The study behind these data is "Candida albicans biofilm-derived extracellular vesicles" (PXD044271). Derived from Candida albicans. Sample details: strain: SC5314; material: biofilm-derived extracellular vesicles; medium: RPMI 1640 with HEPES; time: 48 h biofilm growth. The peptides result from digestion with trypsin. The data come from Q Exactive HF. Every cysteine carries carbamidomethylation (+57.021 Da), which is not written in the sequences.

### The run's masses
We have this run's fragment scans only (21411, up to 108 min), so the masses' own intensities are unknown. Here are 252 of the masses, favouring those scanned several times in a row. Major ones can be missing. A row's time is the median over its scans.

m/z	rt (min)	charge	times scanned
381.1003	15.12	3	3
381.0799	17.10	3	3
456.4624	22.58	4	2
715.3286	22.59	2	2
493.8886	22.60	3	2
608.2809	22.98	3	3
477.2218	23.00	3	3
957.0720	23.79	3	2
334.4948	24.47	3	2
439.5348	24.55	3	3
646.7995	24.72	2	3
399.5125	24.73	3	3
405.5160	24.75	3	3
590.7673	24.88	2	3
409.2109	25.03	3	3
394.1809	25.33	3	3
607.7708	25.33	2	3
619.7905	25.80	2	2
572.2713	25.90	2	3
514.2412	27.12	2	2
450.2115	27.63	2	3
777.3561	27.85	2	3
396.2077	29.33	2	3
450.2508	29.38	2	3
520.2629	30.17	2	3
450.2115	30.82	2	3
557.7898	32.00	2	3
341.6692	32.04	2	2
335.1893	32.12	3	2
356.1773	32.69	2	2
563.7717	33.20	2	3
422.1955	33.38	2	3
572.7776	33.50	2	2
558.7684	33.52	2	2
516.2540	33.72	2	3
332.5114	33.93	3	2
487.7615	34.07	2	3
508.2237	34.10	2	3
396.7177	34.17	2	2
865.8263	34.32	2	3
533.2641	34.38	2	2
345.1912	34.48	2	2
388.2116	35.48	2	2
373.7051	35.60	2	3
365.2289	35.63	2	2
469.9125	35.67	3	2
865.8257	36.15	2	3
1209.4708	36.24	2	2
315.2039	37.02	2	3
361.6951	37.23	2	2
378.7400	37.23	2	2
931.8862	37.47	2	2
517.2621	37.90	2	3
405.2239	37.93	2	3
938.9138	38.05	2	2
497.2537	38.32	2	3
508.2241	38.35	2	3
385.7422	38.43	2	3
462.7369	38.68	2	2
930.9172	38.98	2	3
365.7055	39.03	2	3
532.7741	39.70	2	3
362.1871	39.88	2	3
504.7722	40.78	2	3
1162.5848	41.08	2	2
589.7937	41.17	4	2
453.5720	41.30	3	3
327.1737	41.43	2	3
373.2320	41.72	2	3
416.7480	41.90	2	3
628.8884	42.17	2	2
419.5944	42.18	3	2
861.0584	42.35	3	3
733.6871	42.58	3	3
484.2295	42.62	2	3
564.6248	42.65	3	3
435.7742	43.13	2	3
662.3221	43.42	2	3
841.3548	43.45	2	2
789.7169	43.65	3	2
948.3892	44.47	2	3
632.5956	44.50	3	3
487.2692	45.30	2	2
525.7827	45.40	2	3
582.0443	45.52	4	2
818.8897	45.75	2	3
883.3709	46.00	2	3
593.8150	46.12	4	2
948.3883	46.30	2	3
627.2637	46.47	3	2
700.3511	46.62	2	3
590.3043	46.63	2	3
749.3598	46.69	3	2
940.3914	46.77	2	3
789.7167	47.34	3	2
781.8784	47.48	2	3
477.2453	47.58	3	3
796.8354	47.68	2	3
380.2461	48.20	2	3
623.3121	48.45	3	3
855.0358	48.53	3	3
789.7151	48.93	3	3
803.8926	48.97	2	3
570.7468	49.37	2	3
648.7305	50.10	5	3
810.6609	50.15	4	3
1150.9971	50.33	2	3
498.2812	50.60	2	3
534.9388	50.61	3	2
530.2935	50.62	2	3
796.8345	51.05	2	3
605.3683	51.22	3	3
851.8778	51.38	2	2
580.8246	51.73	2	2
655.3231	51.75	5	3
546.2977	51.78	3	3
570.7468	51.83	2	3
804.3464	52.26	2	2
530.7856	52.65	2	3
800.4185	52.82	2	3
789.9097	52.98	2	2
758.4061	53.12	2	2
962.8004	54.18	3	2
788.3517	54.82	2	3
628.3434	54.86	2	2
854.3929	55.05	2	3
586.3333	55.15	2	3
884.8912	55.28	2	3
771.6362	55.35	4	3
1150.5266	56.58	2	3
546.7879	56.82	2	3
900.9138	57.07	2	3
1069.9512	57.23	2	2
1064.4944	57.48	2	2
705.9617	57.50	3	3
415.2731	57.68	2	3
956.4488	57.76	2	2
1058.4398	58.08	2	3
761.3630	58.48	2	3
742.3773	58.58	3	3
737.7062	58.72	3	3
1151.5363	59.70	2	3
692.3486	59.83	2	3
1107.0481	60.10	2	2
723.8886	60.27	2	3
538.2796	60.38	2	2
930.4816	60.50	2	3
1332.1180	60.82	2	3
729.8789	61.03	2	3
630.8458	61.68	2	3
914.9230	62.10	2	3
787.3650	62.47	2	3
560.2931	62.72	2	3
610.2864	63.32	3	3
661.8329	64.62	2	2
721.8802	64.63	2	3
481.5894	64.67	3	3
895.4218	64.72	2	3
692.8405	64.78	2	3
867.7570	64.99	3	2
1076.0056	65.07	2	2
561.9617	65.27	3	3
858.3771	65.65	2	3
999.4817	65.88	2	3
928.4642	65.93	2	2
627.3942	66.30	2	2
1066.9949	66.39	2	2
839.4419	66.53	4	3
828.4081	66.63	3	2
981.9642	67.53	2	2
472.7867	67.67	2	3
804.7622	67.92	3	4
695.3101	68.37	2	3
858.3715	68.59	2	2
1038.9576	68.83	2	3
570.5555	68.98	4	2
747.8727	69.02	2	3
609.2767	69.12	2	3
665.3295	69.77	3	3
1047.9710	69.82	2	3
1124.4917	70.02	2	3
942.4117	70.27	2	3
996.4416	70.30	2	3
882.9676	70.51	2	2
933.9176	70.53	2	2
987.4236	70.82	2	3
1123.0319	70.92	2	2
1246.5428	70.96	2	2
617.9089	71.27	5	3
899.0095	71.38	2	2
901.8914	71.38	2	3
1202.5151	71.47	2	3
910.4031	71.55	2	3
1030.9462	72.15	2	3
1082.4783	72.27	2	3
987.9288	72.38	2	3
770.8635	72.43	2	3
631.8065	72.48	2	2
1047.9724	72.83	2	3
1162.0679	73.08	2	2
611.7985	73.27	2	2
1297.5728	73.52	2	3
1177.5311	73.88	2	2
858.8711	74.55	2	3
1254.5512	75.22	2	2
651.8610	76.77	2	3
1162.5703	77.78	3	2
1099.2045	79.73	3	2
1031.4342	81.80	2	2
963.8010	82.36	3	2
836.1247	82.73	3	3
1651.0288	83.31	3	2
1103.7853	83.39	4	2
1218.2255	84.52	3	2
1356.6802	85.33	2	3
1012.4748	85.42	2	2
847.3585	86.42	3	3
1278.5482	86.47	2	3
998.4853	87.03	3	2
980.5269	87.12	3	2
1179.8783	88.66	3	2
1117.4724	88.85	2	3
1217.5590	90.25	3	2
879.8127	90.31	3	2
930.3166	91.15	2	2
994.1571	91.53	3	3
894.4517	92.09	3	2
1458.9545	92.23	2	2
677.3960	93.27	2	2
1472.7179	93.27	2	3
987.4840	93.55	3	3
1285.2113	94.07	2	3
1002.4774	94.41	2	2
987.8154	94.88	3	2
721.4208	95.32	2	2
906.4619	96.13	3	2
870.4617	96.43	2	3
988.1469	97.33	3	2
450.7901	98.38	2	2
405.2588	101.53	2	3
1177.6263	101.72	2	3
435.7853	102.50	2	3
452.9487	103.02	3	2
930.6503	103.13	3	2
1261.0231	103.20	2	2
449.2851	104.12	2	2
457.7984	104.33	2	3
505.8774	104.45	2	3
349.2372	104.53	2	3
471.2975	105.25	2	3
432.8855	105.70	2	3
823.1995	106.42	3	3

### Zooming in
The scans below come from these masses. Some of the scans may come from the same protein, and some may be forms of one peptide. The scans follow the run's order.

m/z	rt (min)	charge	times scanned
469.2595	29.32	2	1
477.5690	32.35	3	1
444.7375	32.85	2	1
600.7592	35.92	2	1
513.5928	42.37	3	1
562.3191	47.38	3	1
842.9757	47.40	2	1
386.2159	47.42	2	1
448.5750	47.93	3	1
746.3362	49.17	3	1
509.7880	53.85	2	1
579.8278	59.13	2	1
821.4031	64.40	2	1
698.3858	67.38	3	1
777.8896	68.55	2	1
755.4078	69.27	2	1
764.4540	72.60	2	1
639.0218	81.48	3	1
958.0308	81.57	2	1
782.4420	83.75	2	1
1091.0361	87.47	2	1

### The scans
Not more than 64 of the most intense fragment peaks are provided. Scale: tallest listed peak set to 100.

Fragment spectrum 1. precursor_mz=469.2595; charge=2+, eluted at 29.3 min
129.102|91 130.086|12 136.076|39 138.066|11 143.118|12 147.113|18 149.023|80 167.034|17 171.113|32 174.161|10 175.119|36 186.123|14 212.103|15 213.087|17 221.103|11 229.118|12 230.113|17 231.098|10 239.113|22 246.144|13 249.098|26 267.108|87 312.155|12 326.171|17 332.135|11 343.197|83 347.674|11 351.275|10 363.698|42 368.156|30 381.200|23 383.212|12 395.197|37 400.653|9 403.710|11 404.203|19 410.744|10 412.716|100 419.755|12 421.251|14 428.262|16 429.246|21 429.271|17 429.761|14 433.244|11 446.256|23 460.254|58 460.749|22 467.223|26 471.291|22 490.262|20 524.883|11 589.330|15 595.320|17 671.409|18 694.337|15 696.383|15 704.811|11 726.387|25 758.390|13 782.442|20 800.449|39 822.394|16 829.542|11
Proposed sequence: HETVKPNI
Estimated confidence: 99%
Alternative assignments: none close
Protein: glutathione transferase (GTT12, A0A1D8PJX4)
Ion assignments:
ion	m/z
y(2)	246.144
y(3)	343.197
y(4)	471.291
y(6)	671.409
y(7)	800.449
b(2)	267.108
b(3)	368.156
b(4)	467.223
b(5)	595.320
b(7)++	403.710
y(2)-NH3	229.118
y(3)-NH3	326.171
y(7)-H2O	782.442
b(2)-H2O	249.098
b(7)-NH3++	395.197
a(2)	239.113
precursor-H2O++	460.254
precursor-NH3++	460.749

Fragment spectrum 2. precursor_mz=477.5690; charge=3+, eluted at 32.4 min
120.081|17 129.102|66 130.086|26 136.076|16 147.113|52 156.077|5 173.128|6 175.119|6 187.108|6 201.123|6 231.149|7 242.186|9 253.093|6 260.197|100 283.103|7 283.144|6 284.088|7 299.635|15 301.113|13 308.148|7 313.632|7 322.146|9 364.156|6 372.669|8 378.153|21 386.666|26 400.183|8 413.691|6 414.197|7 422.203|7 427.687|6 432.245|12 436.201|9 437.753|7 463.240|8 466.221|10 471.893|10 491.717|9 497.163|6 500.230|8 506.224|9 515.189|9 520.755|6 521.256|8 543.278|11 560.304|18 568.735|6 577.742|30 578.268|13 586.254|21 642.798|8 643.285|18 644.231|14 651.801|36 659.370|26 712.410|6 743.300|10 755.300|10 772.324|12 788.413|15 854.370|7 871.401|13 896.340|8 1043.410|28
Proposed sequence: KFDDHEVQGDIK
Estimated confidence: 99%
Alternative assignments: none close
Protein: Heat shock protein SSA2 (SSA2, P46587)
Ion assignments:
ion	m/z
y(1)	147.113
y(2)	260.197
y(4)	432.245
y(5)	560.304
y(6)	659.370
y(7)	788.413
y(8)++	463.240
y(9)++	520.755
y(10)++	578.268
y(11)++	651.801
b(4)	506.224
b(5)	643.285
b(5)++	322.146
b(6)	772.324
b(6)++	386.666
b(7)	871.401
b(7)++	436.201
b(8)++	500.230
b(10)++	586.254
b(11)++	642.798
y(1)-H2O	129.102
y(1)-NH3	130.086
y(2)-H2O	242.186
y(5)-NH3	543.278
b(5)-NH3++	313.632
b(6)-NH3	755.300
b(6)-NH3++	378.153
b(7)-NH3	854.370
b(7)-NH3++	427.687
b(8)-NH3++	491.717
b(10)-NH3++	577.742
precursor-NH3+++	471.893
int(DH)	253.093
int(QGD)	301.113
int(VQGD)	400.183
int(EVQG)	414.197
int(DDHE)	497.163
int(FDDH)	515.189
immonium F	120.081

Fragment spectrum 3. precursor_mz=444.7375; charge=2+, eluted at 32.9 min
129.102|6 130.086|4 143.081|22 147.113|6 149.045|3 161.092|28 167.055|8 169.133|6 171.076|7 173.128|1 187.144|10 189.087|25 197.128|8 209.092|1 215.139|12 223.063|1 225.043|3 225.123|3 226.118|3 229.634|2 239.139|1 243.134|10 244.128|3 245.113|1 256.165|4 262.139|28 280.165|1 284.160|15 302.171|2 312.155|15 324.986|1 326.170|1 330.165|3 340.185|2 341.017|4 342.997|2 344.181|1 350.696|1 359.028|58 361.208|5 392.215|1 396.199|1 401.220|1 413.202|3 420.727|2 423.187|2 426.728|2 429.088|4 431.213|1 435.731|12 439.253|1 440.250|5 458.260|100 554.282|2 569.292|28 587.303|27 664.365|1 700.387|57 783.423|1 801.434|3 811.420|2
Proposed sequence: STLEPVDK
Estimated confidence: 99%
Alternative assignments: none close
Protein: Heat shock protein SSA2 (SSA2, P46587)
Ion assignments:
ion	m/z
y(1)	147.113
y(2)	262.139
y(3)	361.208
y(4)	458.260
y(4)++	229.634
y(5)	587.303
y(6)	700.387
y(6)++	350.696
y(7)	801.434
y(7)++	401.220
b(2)	189.087
b(3)	302.171
b(4)	431.213
y(1)-H2O	129.102
y(1)-NH3	130.086
y(2)-H2O	244.128
y(2)-NH3	245.113
y(3)-NH3	344.181
y(4)-H2O	440.250
y(5)-H2O	569.292
y(7)-H2O	783.423
y(7)-H2O++	392.215
b(2)-H2O	171.076
b(3)-H2O	284.160
b(4)-H2O	413.202
a(2)	161.092
precursor-H2O++	435.731
int(PV-CO)	169.133
int(TL-CO)	187.144
int(PV)	197.128
int(TL)	215.139
int(LE-H2O)	225.123
int(LE)	243.134
int(PVD)	312.155
int(EPV)	326.170
int(LEP)	340.185
int(LEPV)	439.253

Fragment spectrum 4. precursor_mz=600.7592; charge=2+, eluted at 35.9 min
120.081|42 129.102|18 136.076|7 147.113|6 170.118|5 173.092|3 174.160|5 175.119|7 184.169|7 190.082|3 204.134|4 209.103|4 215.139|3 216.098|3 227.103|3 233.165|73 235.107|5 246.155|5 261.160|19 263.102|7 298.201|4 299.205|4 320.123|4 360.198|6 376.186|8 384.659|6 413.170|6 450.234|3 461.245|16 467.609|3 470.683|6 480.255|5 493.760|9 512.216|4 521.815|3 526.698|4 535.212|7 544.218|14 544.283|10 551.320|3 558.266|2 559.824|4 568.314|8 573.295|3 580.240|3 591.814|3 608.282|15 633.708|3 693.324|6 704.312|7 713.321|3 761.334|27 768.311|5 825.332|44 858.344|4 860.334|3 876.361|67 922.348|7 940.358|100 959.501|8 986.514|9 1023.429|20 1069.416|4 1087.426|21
Proposed sequence: IFDGCM[Oxidation]TNAR
Estimated confidence: 99%
Alternative assignments: none close
Protein: Glutamate decarboxylase (GAD1, A0A1D8PF79)
Ion assignments:
ion	m/z
y(1)	175.119
y(2)	246.155
y(3)	360.198
y(4)	461.245
y(5)	608.282
y(6)	768.311
y(6)++	384.659
y(7)	825.332
y(7)++	413.170
y(8)	940.358
y(8)++	470.683
y(9)	1087.426
y(9)++	544.218
b(2)	261.160
b(3)	376.186
y(5)-CH4SO	544.283
y(6)-CH4SO	704.312
y(7)-CH4SO	761.334
y(8)-CH4SO	876.361
y(8)-H2O	922.348
y(9)-CH4SO	1023.429
y(9)-H2O	1069.416
y(9)-CH4SO++	512.216
y(9)-H2O++	535.212
a(2)	233.165
int(TN)	216.098
int(FD-CO)	235.107
int(FD)	263.102
int(FDG)	320.123
immonium F	120.081

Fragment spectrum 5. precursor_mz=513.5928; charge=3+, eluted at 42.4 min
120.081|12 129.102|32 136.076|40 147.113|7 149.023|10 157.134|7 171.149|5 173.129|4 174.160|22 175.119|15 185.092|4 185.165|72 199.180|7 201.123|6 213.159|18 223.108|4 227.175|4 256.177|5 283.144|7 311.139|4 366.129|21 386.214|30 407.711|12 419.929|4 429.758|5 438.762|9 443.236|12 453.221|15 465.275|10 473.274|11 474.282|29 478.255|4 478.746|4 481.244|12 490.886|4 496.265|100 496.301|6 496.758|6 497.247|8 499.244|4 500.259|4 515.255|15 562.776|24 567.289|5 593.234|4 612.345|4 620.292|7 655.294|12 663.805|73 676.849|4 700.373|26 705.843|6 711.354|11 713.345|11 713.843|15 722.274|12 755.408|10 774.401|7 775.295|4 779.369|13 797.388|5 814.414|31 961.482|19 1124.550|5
Proposed sequence: LVSDYFNGKEPNR
Estimated confidence: 99%
Alternative assignments: none close
Protein: Heat shock protein SSA2 (SSA2, P46587)
Ion assignments:
ion	m/z
y(1)	175.119
y(3)	386.214
y(4)	515.255
y(6)	700.373
y(7)	814.414
y(7)++	407.711
y(8)	961.482
y(8)++	481.244
y(9)	1124.550
y(9)++	562.776
y(10)++	620.292
y(11)++	663.805
y(12)++	713.345
b(2)	213.159
y(4)-H2O	497.247
y(7)-NH3	797.388
y(11)-NH3++	655.294
a(2)	185.165
int(YF-CO)	283.144
int(YF)	311.139
int(SDY)	366.129
immonium F	120.081
immonium Y	136.076
y(12)++ isotope	713.843

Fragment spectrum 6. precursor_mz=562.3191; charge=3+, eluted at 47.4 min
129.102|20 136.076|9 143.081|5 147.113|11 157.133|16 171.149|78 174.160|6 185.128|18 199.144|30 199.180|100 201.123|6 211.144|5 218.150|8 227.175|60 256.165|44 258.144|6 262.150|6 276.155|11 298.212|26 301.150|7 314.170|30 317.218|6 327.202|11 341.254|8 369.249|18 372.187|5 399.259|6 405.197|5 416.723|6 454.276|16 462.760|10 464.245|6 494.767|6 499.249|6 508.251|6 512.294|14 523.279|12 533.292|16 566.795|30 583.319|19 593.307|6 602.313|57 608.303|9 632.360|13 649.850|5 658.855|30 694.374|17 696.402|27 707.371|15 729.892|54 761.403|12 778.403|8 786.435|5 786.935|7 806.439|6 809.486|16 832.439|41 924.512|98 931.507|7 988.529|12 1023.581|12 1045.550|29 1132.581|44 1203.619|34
Proposed sequence: LLAAIASGGVAEVKEEK
Estimated confidence: 99%
Alternative assignments: none close
Protein: Glutamate decarboxylase (GAD1, A0A1D8PF79)
Ion assignments:
ion	m/z
y(1)	147.113
y(2)	276.155
y(3)	405.197
y(4)	533.292
y(5)	632.360
y(6)	761.403
y(7)	832.439
y(7)++	416.723
y(8)	931.507
y(9)	988.529
y(9)++	494.767
y(10)	1045.550
y(10)++	523.279
y(11)	1132.581
y(11)++	566.795
y(12)	1203.619
y(12)++	602.313
y(13)++	658.855
y(14)++	694.374
y(15)++	729.892
y(16)++	786.435
b(2)	227.175
b(3)	298.212
b(4)	369.249
y(1)-H2O	129.102
y(2)-H2O	258.144
y(12)-H2O++	593.307
y(13)-H2O++	649.850
b(15)-H2O++	696.402
a(2)	199.180
a(4)	341.254
int(AA)	143.081
int(LA-CO)	157.133
int(LA)	185.128
int(LAA)	256.165
int(SGGV)	301.150
int(AAIA)	327.202
y(16)++ isotope	786.935
Apparently also in the isolation window: VVDLLEHVAK, 2+, precursor 561.83. Ions: b(2) 199.144, y(2) 218.150, b(3) 314.170, y(3) 317.218, y(4) 454.276, y(5) 583.319, b(7) 806.439, y(7) 809.486, y(8) 924.512, y(9) 1023.581

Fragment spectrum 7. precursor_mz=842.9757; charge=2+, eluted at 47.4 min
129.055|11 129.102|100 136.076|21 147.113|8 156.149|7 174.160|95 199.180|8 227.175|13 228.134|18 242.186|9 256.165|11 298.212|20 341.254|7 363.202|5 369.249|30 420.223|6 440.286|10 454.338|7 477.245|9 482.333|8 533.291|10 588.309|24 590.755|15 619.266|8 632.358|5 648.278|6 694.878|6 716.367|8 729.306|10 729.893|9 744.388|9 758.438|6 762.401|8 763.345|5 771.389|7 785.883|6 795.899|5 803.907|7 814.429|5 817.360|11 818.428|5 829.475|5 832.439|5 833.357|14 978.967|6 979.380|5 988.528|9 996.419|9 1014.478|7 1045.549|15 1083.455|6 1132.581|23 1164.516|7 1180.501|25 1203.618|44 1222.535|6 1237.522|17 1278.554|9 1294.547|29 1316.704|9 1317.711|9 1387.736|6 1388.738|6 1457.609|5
The same neutral mass as scan 6, in a different charge state and at about the same time. The peaks in common include that scan's y(4), y(5), y(7), y(9), y(10), y(11), y(12) and y(15)++.
Proposed sequence: LLAAIASGGVAEVKEEK
Estimated confidence: 99%
Alternative assignments: none close
Protein: Glutamate decarboxylase (GAD1, A0A1D8PF79)
Ion assignments:
ion	m/z
y(1)	147.113
y(4)	533.291
y(5)	632.358
y(7)	832.439
y(9)	988.528
y(10)	1045.549
y(11)	1132.581
y(12)	1203.618
y(13)	1316.704
y(14)	1387.736
y(15)++	729.893
b(2)	227.175
b(3)	298.212
b(4)	369.249
b(5)	482.333
y(1)-H2O	129.102
y(7)-H2O	814.429
a(2)	199.180
a(4)	341.254
a(5)	454.338
int(GVA)	228.134
int(LAA)	256.165
y(13) isotope	1317.711
y(14) isotope	1388.738

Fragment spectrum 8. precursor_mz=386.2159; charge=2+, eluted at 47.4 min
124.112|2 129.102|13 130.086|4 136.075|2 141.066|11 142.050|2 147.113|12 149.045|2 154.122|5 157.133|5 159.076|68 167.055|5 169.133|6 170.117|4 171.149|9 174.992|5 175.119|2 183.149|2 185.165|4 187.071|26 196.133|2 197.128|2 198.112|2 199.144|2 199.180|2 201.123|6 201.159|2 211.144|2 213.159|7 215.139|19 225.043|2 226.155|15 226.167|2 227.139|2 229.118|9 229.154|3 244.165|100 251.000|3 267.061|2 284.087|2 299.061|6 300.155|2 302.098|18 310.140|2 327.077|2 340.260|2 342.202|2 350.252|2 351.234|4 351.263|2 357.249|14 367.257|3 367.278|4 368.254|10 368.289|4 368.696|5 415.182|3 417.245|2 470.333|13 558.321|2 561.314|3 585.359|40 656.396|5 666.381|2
Proposed sequence: DADLLPK
Estimated confidence: 99%
Alternative assignments: none close
Protein: Glutamate decarboxylase (GAD1, A0A1D8PF79)
Ion assignments:
ion	m/z
y(1)	147.113
y(2)	244.165
y(3)	357.249
y(4)	470.333
y(5)	585.359
y(6)	656.396
b(2)	187.071
b(3)	302.098
b(4)	415.182
y(1)-H2O	129.102
y(1)-NH3	130.086
y(2)-H2O	226.155
y(2)-NH3	227.139
b(3)-H2O	284.087
a(2)	159.076
int(LP-CO)	183.149
int(DL-CO)	201.123
int(LP)	211.144
int(DL)	229.118
int(ADL)	300.155
int(DLL)	342.202

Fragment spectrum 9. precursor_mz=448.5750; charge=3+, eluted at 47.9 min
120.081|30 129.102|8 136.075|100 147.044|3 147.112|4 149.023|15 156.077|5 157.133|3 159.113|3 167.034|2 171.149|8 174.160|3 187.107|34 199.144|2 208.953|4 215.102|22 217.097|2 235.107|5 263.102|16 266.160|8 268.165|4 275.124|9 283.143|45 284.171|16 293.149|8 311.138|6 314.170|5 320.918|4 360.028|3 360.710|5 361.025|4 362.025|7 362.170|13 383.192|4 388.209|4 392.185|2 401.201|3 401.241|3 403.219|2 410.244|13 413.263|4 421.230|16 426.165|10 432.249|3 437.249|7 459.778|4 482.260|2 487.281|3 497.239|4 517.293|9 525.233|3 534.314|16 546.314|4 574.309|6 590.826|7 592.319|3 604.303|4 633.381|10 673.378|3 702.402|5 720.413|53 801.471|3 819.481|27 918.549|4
Proposed sequence: YFDVVSVIHHK
Estimated confidence: 99%
Alternative assignments: none close
Protein: Glutamate decarboxylase (GAD1, A0A1D8PF79)
Ion assignments:
ion	m/z
y(1)	147.112
y(2)	284.171
y(3)	421.230
y(4)	534.314
y(5)	633.381
y(6)	720.413
y(6)++	360.710
y(7)	819.481
y(7)++	410.244
y(8)	918.549
y(8)++	459.778
y(9)++	517.293
y(10)++	590.826
b(2)	311.138
b(3)	426.165
b(4)	525.233
y(1)-H2O	129.102
y(2)-H2O	266.160
y(3)-H2O	403.219
y(6)-H2O	702.402
y(7)-H2O	801.471
y(7)-H2O++	401.241
a(2)	283.143
a(4)	497.239
int(VS-CO)	159.113
int(VV-CO)	171.149
int(VS)	187.107
int(VV)	199.144
int(DV)	215.102
int(FD-CO)	235.107
int(FD)	263.102
int(HH)	275.124
int(DVV)	314.170
int(FDV)	362.170
int(IHH)	388.209
int(DVVS)	401.201
int(SVIH)	437.249
immonium F	120.081
immonium Y	136.075

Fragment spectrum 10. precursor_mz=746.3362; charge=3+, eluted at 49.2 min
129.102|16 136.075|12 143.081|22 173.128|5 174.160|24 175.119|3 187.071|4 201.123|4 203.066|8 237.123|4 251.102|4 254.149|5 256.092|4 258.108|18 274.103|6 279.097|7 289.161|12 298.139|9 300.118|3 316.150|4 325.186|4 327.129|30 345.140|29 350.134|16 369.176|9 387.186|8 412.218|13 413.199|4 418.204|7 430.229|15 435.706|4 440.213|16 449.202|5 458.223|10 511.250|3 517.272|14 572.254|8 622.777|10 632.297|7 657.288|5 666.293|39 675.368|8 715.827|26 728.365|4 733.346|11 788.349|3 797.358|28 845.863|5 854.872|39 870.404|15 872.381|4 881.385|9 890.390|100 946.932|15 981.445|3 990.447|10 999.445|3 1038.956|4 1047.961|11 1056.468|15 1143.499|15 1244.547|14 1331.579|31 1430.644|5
Proposed sequence: AADSIADYVSTSGEHTDVENR
Estimated confidence: 99%
Alternative assignments: none close
Protein: Glutamate decarboxylase (GAD1, A0A1D8PF79)
Ion assignments:
ion	m/z
y(1)	175.119
y(2)	289.161
y(3)	418.204
y(4)	517.272
y(5)	632.297
y(6)	733.346
y(7)	870.404
y(7)++	435.706
y(8)	999.445
y(9)	1056.468
y(10)	1143.499
y(10)++	572.254
y(11)	1244.547
y(11)++	622.777
y(12)	1331.579
y(12)++	666.293
y(13)	1430.644
y(13)++	715.827
y(14)++	797.358
y(15)++	854.872
y(16)++	890.390
y(17)++	946.932
y(18)++	990.447
y(19)++	1047.961
b(2)	143.081
b(3)	258.108
b(4)	345.140
b(5)	458.223
y(8)-H2O	981.445
y(12)-H2O++	657.288
y(14)-H2O++	788.349
y(15)-H2O++	845.863
y(16)-H2O++	881.385
y(19)-H2O++	1038.956
b(4)-H2O	327.129
b(5)-H2O	440.213
b(6)-H2O	511.250
a(5)	430.229
int(SI-CO)	173.128
int(AD)	187.071
int(SI)	201.123
int(DS)	203.066
int(DY-CO)	251.102
int(ADS-H2O)	256.092
int(ADS)	274.103
int(DY)	279.097
int(DSI-H2O)	298.139
int(DSI)	316.150
int(ADY)	350.134
int(ADSI)	387.186
int(ADYV)	449.202
immonium Y	136.075

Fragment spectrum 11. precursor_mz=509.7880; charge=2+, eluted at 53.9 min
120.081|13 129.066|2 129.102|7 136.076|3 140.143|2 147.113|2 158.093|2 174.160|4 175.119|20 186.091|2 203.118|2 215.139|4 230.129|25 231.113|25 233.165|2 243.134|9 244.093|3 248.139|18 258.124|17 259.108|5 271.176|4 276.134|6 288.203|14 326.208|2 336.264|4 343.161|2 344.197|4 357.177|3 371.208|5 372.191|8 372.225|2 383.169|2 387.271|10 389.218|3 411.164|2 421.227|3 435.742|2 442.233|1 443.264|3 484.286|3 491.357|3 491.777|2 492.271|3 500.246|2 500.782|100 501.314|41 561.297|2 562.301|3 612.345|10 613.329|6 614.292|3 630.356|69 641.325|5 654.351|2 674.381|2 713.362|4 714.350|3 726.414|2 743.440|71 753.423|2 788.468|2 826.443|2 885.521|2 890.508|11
Proposed sequence: QFLENVIR
Estimated confidence: 99%
Alternative assignments: none close
Protein: Histone H4 (HHF1, Q59VN4)
Ion assignments:
ion	m/z
y(1)	175.119
y(2)	288.203
y(3)	387.271
y(4)	501.314
y(5)	630.356
y(6)	743.440
y(6)++	372.225
y(7)	890.508
b(2)	276.134
b(3)	389.218
y(1)-NH3	158.093
y(2)-NH3	271.176
y(4)-NH3	484.286
y(5)-H2O	612.345
y(5)-NH3	613.329
y(6)-NH3	726.414
b(2)-H2O	258.124
b(2)-NH3	259.108
b(3)-H2O	371.208
b(3)-NH3	372.191
b(4)-H2O	500.246
b(5)-H2O	614.292
b(6)-H2O	713.362
b(6)-NH3	714.350
b(7)-H2O	826.443
a(2)	248.139
precursor-H2O++	500.782
int(LE-CO)	215.139
int(LE)	243.134
int(EN)	244.093
int(ENV)	343.161
int(LEN)	357.177
immonium F	120.081

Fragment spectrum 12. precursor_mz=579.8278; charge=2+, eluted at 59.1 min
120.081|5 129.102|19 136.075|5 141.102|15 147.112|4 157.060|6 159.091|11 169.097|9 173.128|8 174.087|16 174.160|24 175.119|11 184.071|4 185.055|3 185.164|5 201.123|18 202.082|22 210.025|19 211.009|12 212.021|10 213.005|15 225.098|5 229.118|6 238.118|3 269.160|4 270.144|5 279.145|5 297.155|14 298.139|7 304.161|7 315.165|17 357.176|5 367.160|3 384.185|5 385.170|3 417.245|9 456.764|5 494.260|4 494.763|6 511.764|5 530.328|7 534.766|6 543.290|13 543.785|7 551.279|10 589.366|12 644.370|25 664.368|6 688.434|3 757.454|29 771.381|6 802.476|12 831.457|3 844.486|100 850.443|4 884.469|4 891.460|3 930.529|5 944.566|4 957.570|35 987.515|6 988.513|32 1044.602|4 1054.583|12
Proposed sequence: NSLSLNLLER
Estimated confidence: 99%
Alternative assignments: none close
Protein: Glutamate decarboxylase (GAD1, A0A1D8PF79)
Ion assignments:
ion	m/z
y(1)	175.119
y(2)	304.161
y(3)	417.245
y(4)	530.328
y(5)	644.370
y(6)	757.454
y(7)	844.486
y(8)	957.570
y(9)	1044.602
b(2)	202.082
b(3)	315.165
b(2)-H2O	184.071
b(2)-NH3	185.055
b(3)-H2O	297.155
b(3)-NH3	298.139
b(4)-H2O	384.185
b(4)-NH3	385.170
a(2)	174.087
int(SL-CO)	173.128
int(SL)	201.123

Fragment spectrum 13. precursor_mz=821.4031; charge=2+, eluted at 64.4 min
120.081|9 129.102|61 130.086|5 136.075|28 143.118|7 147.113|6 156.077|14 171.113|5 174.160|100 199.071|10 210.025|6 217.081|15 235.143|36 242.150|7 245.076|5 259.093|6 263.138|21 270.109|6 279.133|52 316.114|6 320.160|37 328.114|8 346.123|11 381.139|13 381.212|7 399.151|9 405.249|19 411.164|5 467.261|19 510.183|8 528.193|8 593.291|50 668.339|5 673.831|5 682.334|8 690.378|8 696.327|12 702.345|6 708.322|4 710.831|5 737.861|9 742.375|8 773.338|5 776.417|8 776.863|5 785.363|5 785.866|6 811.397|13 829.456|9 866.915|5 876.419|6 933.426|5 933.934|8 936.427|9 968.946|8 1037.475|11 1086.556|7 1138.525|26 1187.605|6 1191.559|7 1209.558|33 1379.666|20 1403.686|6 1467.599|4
Proposed sequence: YVGIATTDLDPDSFK
Estimated confidence: 99%
Alternative assignments: none close
Protein: Cell wall acid trehalase ATC1 (ATC1, Q5AAU5)
Ion assignments:
ion	m/z
y(1)	147.113
y(3)	381.212
y(5)	593.291
y(6)	708.322
y(8)	936.427
y(9)	1037.475
y(10)	1138.525
y(11)	1209.558
y(13)	1379.666
b(2)	263.138
b(3)	320.160
y(1)-H2O	129.102
y(1)-NH3	130.086
y(11)-H2O	1191.559
a(2)	235.143
int(GIA)	242.150
int(DPD)	328.114
immonium F	120.081
immonium Y	136.075

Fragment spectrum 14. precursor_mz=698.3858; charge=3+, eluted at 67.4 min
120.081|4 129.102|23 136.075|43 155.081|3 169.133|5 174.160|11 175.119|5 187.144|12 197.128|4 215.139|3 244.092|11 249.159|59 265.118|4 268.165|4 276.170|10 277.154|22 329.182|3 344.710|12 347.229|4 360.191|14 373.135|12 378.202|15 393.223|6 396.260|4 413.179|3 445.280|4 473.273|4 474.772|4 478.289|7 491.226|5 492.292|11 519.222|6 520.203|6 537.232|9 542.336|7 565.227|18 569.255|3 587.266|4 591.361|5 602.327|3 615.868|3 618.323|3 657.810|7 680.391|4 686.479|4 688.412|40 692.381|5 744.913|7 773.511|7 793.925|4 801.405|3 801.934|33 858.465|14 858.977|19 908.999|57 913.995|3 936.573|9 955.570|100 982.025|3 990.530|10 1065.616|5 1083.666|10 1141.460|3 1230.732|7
Proposed sequence: LYTINEEFKPGLPVVAFR
Estimated confidence: 99%
Alternative assignments: none close
Protein: Glutamate decarboxylase (GAD1, A0A1D8PF79)
Ion assignments:
ion	m/z
y(1)	175.119
y(3)	393.223
y(4)	492.292
y(5)	591.361
y(6)	688.412
y(6)++	344.710
y(9)	955.570
y(9)++	478.289
y(10)	1083.666
y(10)++	542.336
y(11)	1230.732
y(11)++	615.868
y(12)++	680.391
y(13)++	744.913
y(14)++	801.934
y(16)++	908.999
y(17)++	990.530
b(2)	277.154
b(3)	378.202
b(10)++	618.323
y(17)-NH3++	982.025
b(3)-H2O	360.191
b(4)-H2O	473.273
a(2)	249.159
precursor-H2O+++	692.381
int(PG)	155.081
int(PV-CO)	169.133
int(TI-CO)	187.144
int(PV)	197.128
int(TI)	215.139
int(NE)	244.092
int(YT)	265.118
int(PGL)	268.165
int(FK)	276.170
int(TIN)	329.182
int(NEE)	373.135
int(KPGL)	396.260
int(NEEF)	520.203
immonium F	120.081
immonium Y	136.075
Apparently also in the isolation window: QEIECQNQEYSLLLSIK, 3+, precursor 699.02. Ions: y(3) 347.229, y(6) 686.479, y(7) 773.511, y(8) 936.573, y(9) 1065.616

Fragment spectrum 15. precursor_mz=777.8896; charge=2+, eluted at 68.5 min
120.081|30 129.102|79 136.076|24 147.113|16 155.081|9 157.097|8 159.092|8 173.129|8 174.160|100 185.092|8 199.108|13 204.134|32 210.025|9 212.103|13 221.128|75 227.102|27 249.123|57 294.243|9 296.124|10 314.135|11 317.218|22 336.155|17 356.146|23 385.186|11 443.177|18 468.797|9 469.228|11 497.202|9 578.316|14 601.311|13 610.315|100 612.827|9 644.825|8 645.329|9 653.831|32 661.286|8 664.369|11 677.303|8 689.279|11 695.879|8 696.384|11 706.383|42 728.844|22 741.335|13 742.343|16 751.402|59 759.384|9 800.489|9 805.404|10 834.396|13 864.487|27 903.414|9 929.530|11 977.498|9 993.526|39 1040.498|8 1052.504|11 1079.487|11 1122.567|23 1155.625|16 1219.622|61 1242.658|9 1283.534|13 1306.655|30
Proposed sequence: TFSPEEISSM[Oxidation]ILGK
Estimated confidence: 99%
Alternative assignments: none close
Protein: Heat shock protein SSA2 (SSA2, P46587)
Ion assignments:
ion	m/z
y(1)	147.113
y(2)	204.134
y(3)	317.218
y(6)	664.369
y(7)	751.402
y(8)	864.487
y(9)	993.526
y(10)	1122.567
y(11)	1219.622
y(11)++	610.315
y(12)	1306.655
y(12)++	653.831
b(2)	249.123
b(3)	336.155
y(1)-H2O	129.102
y(8)-CH4SO	800.489
y(9)-CH4SO	929.530
y(11)-CH4SO	1155.625
y(11)-CH4SO++	578.316
y(11)-H2O++	601.311
y(12)-CH4SO	1242.658
y(12)-H2O++	644.825
a(2)	221.128
int(SP-CO)	157.097
int(SP)	185.092
int(PE-CO)	199.108
int(PE)	227.102
int(SPE-H2O)	296.124
int(SPE)	314.135
int(PEE)	356.146
int(SPEE)	443.177
int(PEEI)	469.228
immonium F	120.081
y(12)-H2O++ isotope	645.329

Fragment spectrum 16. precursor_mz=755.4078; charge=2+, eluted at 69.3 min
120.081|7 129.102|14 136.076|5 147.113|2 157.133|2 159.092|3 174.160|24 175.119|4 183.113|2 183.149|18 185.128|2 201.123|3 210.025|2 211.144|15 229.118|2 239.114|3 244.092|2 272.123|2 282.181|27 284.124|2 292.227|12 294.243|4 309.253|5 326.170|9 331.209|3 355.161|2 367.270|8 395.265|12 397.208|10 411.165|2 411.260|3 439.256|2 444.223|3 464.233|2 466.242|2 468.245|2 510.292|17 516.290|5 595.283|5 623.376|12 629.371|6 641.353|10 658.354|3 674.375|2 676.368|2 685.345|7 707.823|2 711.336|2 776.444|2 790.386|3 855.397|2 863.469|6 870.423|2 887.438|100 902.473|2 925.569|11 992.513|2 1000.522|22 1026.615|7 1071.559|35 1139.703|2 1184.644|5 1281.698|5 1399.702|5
Proposed sequence: LDPIALPCLGEGVR
Estimated confidence: 99%
Alternative assignments: none close
Protein: Cell wall acid trehalase ATC1 (ATC1, Q5AAU5)
Ion assignments:
ion	m/z
y(1)	175.119
y(3)	331.209
y(7)	790.386
y(8)	887.438
y(8)++	444.223
y(9)	1000.522
y(10)	1071.559
y(11)	1184.644
y(12)	1281.698
y(12)++	641.353
b(2)	229.118
b(3)	326.170
b(4)	439.256
b(5)	510.292
b(6)	623.376
a(2)	201.123
a(4)	411.260
int(IA-CO)	157.133
int(PI-CO)	183.149
int(IA)	185.128
int(PI)	211.144
int(GEG)	244.092
int(PIA)	282.181
int(PIAL)	395.265
int(DPIA)	397.208

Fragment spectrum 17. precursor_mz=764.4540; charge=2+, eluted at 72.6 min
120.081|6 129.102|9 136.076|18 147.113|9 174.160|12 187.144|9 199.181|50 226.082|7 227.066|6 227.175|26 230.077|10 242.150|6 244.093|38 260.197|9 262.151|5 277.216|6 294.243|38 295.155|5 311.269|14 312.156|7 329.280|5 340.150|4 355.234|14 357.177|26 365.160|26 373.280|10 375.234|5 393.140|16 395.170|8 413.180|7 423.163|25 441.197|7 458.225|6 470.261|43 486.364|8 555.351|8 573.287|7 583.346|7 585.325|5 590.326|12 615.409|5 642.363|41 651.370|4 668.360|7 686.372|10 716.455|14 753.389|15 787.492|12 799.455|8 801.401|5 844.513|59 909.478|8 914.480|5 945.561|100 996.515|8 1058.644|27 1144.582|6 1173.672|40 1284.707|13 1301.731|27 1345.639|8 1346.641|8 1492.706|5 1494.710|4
Proposed sequence: LIQDITGATELLIK
Estimated confidence: 99%
Alternative assignments: none close
Protein: Glutamate decarboxylase (GAD1, A0A1D8PF79)
Ion assignments:
ion	m/z
y(1)	147.113
y(2)	260.197
y(3)	373.280
y(4)	486.364
y(5)	615.409
y(6)	716.455
y(7)	787.492
y(8)	844.513
y(9)	945.561
y(10)	1058.644
y(11)	1173.672
y(12)	1301.731
y(12)++	651.370
b(2)	227.175
b(3)	355.234
b(4)	470.261
b(5)	583.346
y(1)-H2O	129.102
y(12)-NH3	1284.707
y(12)-H2O++	642.363
a(2)	199.181
a(5)	555.351
int(IQ)	242.150
int(QD)	244.093
int(IQD)	357.177
int(QDIT)	458.225

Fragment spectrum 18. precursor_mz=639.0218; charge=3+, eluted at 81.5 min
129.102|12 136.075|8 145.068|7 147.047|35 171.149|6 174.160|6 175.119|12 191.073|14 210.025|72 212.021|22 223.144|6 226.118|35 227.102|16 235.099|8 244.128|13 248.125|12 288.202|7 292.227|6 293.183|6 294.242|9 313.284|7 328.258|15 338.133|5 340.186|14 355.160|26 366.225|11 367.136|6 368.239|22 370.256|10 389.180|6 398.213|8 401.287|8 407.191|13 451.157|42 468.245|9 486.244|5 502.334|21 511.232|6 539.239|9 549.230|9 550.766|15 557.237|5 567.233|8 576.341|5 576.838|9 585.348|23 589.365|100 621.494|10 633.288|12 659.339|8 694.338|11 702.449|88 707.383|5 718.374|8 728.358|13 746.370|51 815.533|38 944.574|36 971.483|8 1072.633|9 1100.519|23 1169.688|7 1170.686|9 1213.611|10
Proposed sequence: DKYPELPQELLSTLLR
Estimated confidence: 99%
Alternative assignments: none close
Protein: Glutamate decarboxylase (GAD1, A0A1D8PF79)
Ion assignments:
ion	m/z
y(1)	175.119
y(2)	288.202
y(3)	401.287
y(4)	502.334
y(5)	589.365
y(6)	702.449
y(7)	815.533
y(8)	944.574
y(9)	1072.633
y(10)	1169.688
y(10)++	585.348
b(2)	244.128
b(3)	407.191
b(5)	633.288
b(6)	746.370
b(8)	971.483
b(8)++	486.244
b(9)	1100.519
b(9)++	550.766
b(10)	1213.611
y(10)-H2O++	576.341
y(10)-NH3++	576.838
b(2)-H2O	226.118
b(2)-NH3	227.102
b(3)-H2O	389.180
b(6)-H2O	728.358
a(6)	718.374
int(PEL)	340.186
int(PQE)	355.160
int(ELPQ)	468.245
int(PELPQE)	694.338
immonium Y	136.075
y(10) isotope	1170.686

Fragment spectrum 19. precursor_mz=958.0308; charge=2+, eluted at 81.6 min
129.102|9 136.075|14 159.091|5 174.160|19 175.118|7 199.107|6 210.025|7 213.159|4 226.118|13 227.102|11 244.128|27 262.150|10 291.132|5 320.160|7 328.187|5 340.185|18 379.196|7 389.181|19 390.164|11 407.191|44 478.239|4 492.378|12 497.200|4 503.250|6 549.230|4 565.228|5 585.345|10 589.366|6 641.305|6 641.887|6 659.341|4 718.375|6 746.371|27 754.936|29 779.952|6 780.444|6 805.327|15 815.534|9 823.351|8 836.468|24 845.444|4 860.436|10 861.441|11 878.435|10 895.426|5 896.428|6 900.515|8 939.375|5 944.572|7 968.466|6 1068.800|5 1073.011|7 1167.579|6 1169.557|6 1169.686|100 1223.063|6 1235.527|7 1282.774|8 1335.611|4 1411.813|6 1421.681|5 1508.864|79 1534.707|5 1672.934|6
The same neutral mass as scan 18, at another charge and at about the same time. Shared peaks include that scan's b(3), b(6), y(1), y(5), y(7), y(8), y(10) and y(10)++.
Proposed sequence: DKYPELPQELLSTLLR
Estimated confidence: 99%
Alternative assignments: none close
Protein: Glutamate decarboxylase (GAD1, A0A1D8PF79)
Ion assignments:
ion	m/z
y(1)	175.118
y(5)	589.366
y(7)	815.534
y(8)	944.572
y(10)	1169.686
y(10)++	585.345
y(11)	1282.774
y(11)++	641.887
y(12)	1411.813
y(13)	1508.864
y(13)++	754.936
y(14)++	836.468
y(15)++	900.515
b(2)	244.128
b(3)	407.191
b(6)	746.371
b(2)-H2O	226.118
b(2)-NH3	227.102
b(3)-H2O	389.181
b(3)-NH3	390.164
a(3)	379.196
a(6)	718.375
int(PEL)	340.185
int(YPEL)	503.250
immonium Y	136.075

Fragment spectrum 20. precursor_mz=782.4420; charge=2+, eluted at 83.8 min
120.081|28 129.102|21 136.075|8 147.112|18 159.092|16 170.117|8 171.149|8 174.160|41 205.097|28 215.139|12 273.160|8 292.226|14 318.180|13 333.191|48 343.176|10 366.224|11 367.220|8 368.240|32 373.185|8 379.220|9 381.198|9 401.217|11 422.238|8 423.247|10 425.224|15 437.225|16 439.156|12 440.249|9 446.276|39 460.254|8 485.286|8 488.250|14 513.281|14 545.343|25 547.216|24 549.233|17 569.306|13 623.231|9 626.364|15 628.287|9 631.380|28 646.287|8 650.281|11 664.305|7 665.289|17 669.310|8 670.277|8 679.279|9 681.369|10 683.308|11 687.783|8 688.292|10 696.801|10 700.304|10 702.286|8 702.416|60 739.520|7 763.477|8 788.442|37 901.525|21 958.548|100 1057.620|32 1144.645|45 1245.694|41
Proposed sequence: FGLTSVGLGWVIWK selected as M+1
Estimated confidence: 99%
Alternative assignments: none close
Protein: Glutamate decarboxylase (GAD1, A0A1D8PF79)
Ion assignments:
ion	m/z
y(1)	147.112
y(2)	333.191
y(3)	446.276
y(4)	545.343
y(6)	788.442
y(7)	901.525
y(8)	958.548
y(9)	1057.620
y(10)	1144.645
y(11)	1245.694
b(2)	205.097
b(3)	318.180
y(1)-H2O	129.102
b(4)-H2O	401.217
b(5)-H2O	488.250
int(LT)	215.139
int(GWV)	343.176
immonium F	120.081
immonium W	159.092

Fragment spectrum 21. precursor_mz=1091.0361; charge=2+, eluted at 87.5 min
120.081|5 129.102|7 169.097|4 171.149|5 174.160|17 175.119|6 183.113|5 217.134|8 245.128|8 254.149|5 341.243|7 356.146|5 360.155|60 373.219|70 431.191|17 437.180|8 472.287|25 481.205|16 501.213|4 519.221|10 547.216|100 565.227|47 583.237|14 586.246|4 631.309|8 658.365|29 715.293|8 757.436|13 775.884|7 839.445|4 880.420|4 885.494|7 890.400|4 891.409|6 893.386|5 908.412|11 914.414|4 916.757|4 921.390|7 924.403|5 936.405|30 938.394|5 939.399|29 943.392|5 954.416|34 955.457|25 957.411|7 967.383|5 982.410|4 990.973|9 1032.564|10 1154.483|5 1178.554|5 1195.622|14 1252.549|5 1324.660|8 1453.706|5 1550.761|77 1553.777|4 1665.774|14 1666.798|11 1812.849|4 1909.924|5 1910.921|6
Proposed sequence: ISAPFDPEEYFQVWVPTR
Estimated confidence: 99%
Alternative assignments: none close
Protein: Cell wall acid trehalase ATC1 (ATC1, Q5AAU5)
Ion assignments:
ion	m/z
y(1)	175.119
y(3)	373.219
y(4)	472.287
y(5)	658.365
y(6)	757.436
y(7)	885.494
y(8)	1032.564
y(9)	1195.622
y(10)	1324.660
y(11)	1453.706
y(12)	1550.761
y(12)++	775.884
y(13)	1665.774
y(14)	1812.849
y(15)	1909.924
y(15)++	955.457
y(16)++	990.973
b(6)	631.309
b(2)-H2O	183.113
b(3)-H2O	254.149
int(PEE)	356.146
int(PFD)	360.155
int(APFD)	431.191
int(PFDPE)	586.246
int(PFDPEE)	715.293
immonium F	120.081
y(15) isotope	1910.921

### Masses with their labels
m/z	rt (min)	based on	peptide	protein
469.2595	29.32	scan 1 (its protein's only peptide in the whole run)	HETVKPNI	GTT12 (rests on one peptide)
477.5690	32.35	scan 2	KFDDHEVQGDIK	SSA2
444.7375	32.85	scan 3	STLEPVDK	SSA2
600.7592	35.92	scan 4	IFDGCM[Oxidation]TNAR	GAD1
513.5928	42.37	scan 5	LVSDYFNGKEPNR	SSA2
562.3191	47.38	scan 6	LLAAIASGGVAEVKEEK	GAD1
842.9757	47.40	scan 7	LLAAIASGGVAEVKEEK	GAD1
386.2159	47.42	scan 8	DADLLPK	GAD1
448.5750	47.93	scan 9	YFDVVSVIHHK	GAD1
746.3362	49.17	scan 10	AADSIADYVSTSGEHTDVENR	GAD1
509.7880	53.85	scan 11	QFLENVIR	HHF1
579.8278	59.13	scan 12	NSLSLNLLER	GAD1
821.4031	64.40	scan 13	YVGIATTDLDPDSFK	ATC1
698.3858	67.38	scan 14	LYTINEEFKPGLPVVAFR	GAD1
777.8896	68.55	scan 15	TFSPEEISSM[Oxidation]ILGK	SSA2
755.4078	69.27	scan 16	LDPIALPCLGEGVR	ATC1
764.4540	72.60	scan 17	LIQDITGATELLIK	GAD1
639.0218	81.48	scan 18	DKYPELPQELLSTLLR	GAD1
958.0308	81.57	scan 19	DKYPELPQELLSTLLR	GAD1
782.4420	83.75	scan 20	FGLTSVGLGWVIWK selected as M+1	GAD1
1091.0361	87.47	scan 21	ISAPFDPEEYFQVWVPTR	ATC1

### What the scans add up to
- Scans 2, 3, 5 and 15: 4 peptides of Heat shock protein SSA2 (SSA2, P46587). These scans cover residues 75-86, 111-124, 310-317 and 347-359 of its 645 residues.
- Scans 4, 6, 7, 8, 9, 10, 12, 14, 17, 18, 19 and 20: 10 peptides of Glutamate decarboxylase (GAD1, A0A1D8PF79). These scans cover residues 299-319, 364-373, 384-394, 417-434, 441-456, 483-527 and 533-549 of its 568 residues.
- Scans 13, 16 and 21: 3 peptides of Cell wall acid trehalase ATC1 (ATC1, Q5AAU5). These scans cover residues 372-386, 808-821 and 1018-1035 of its 1078 residues.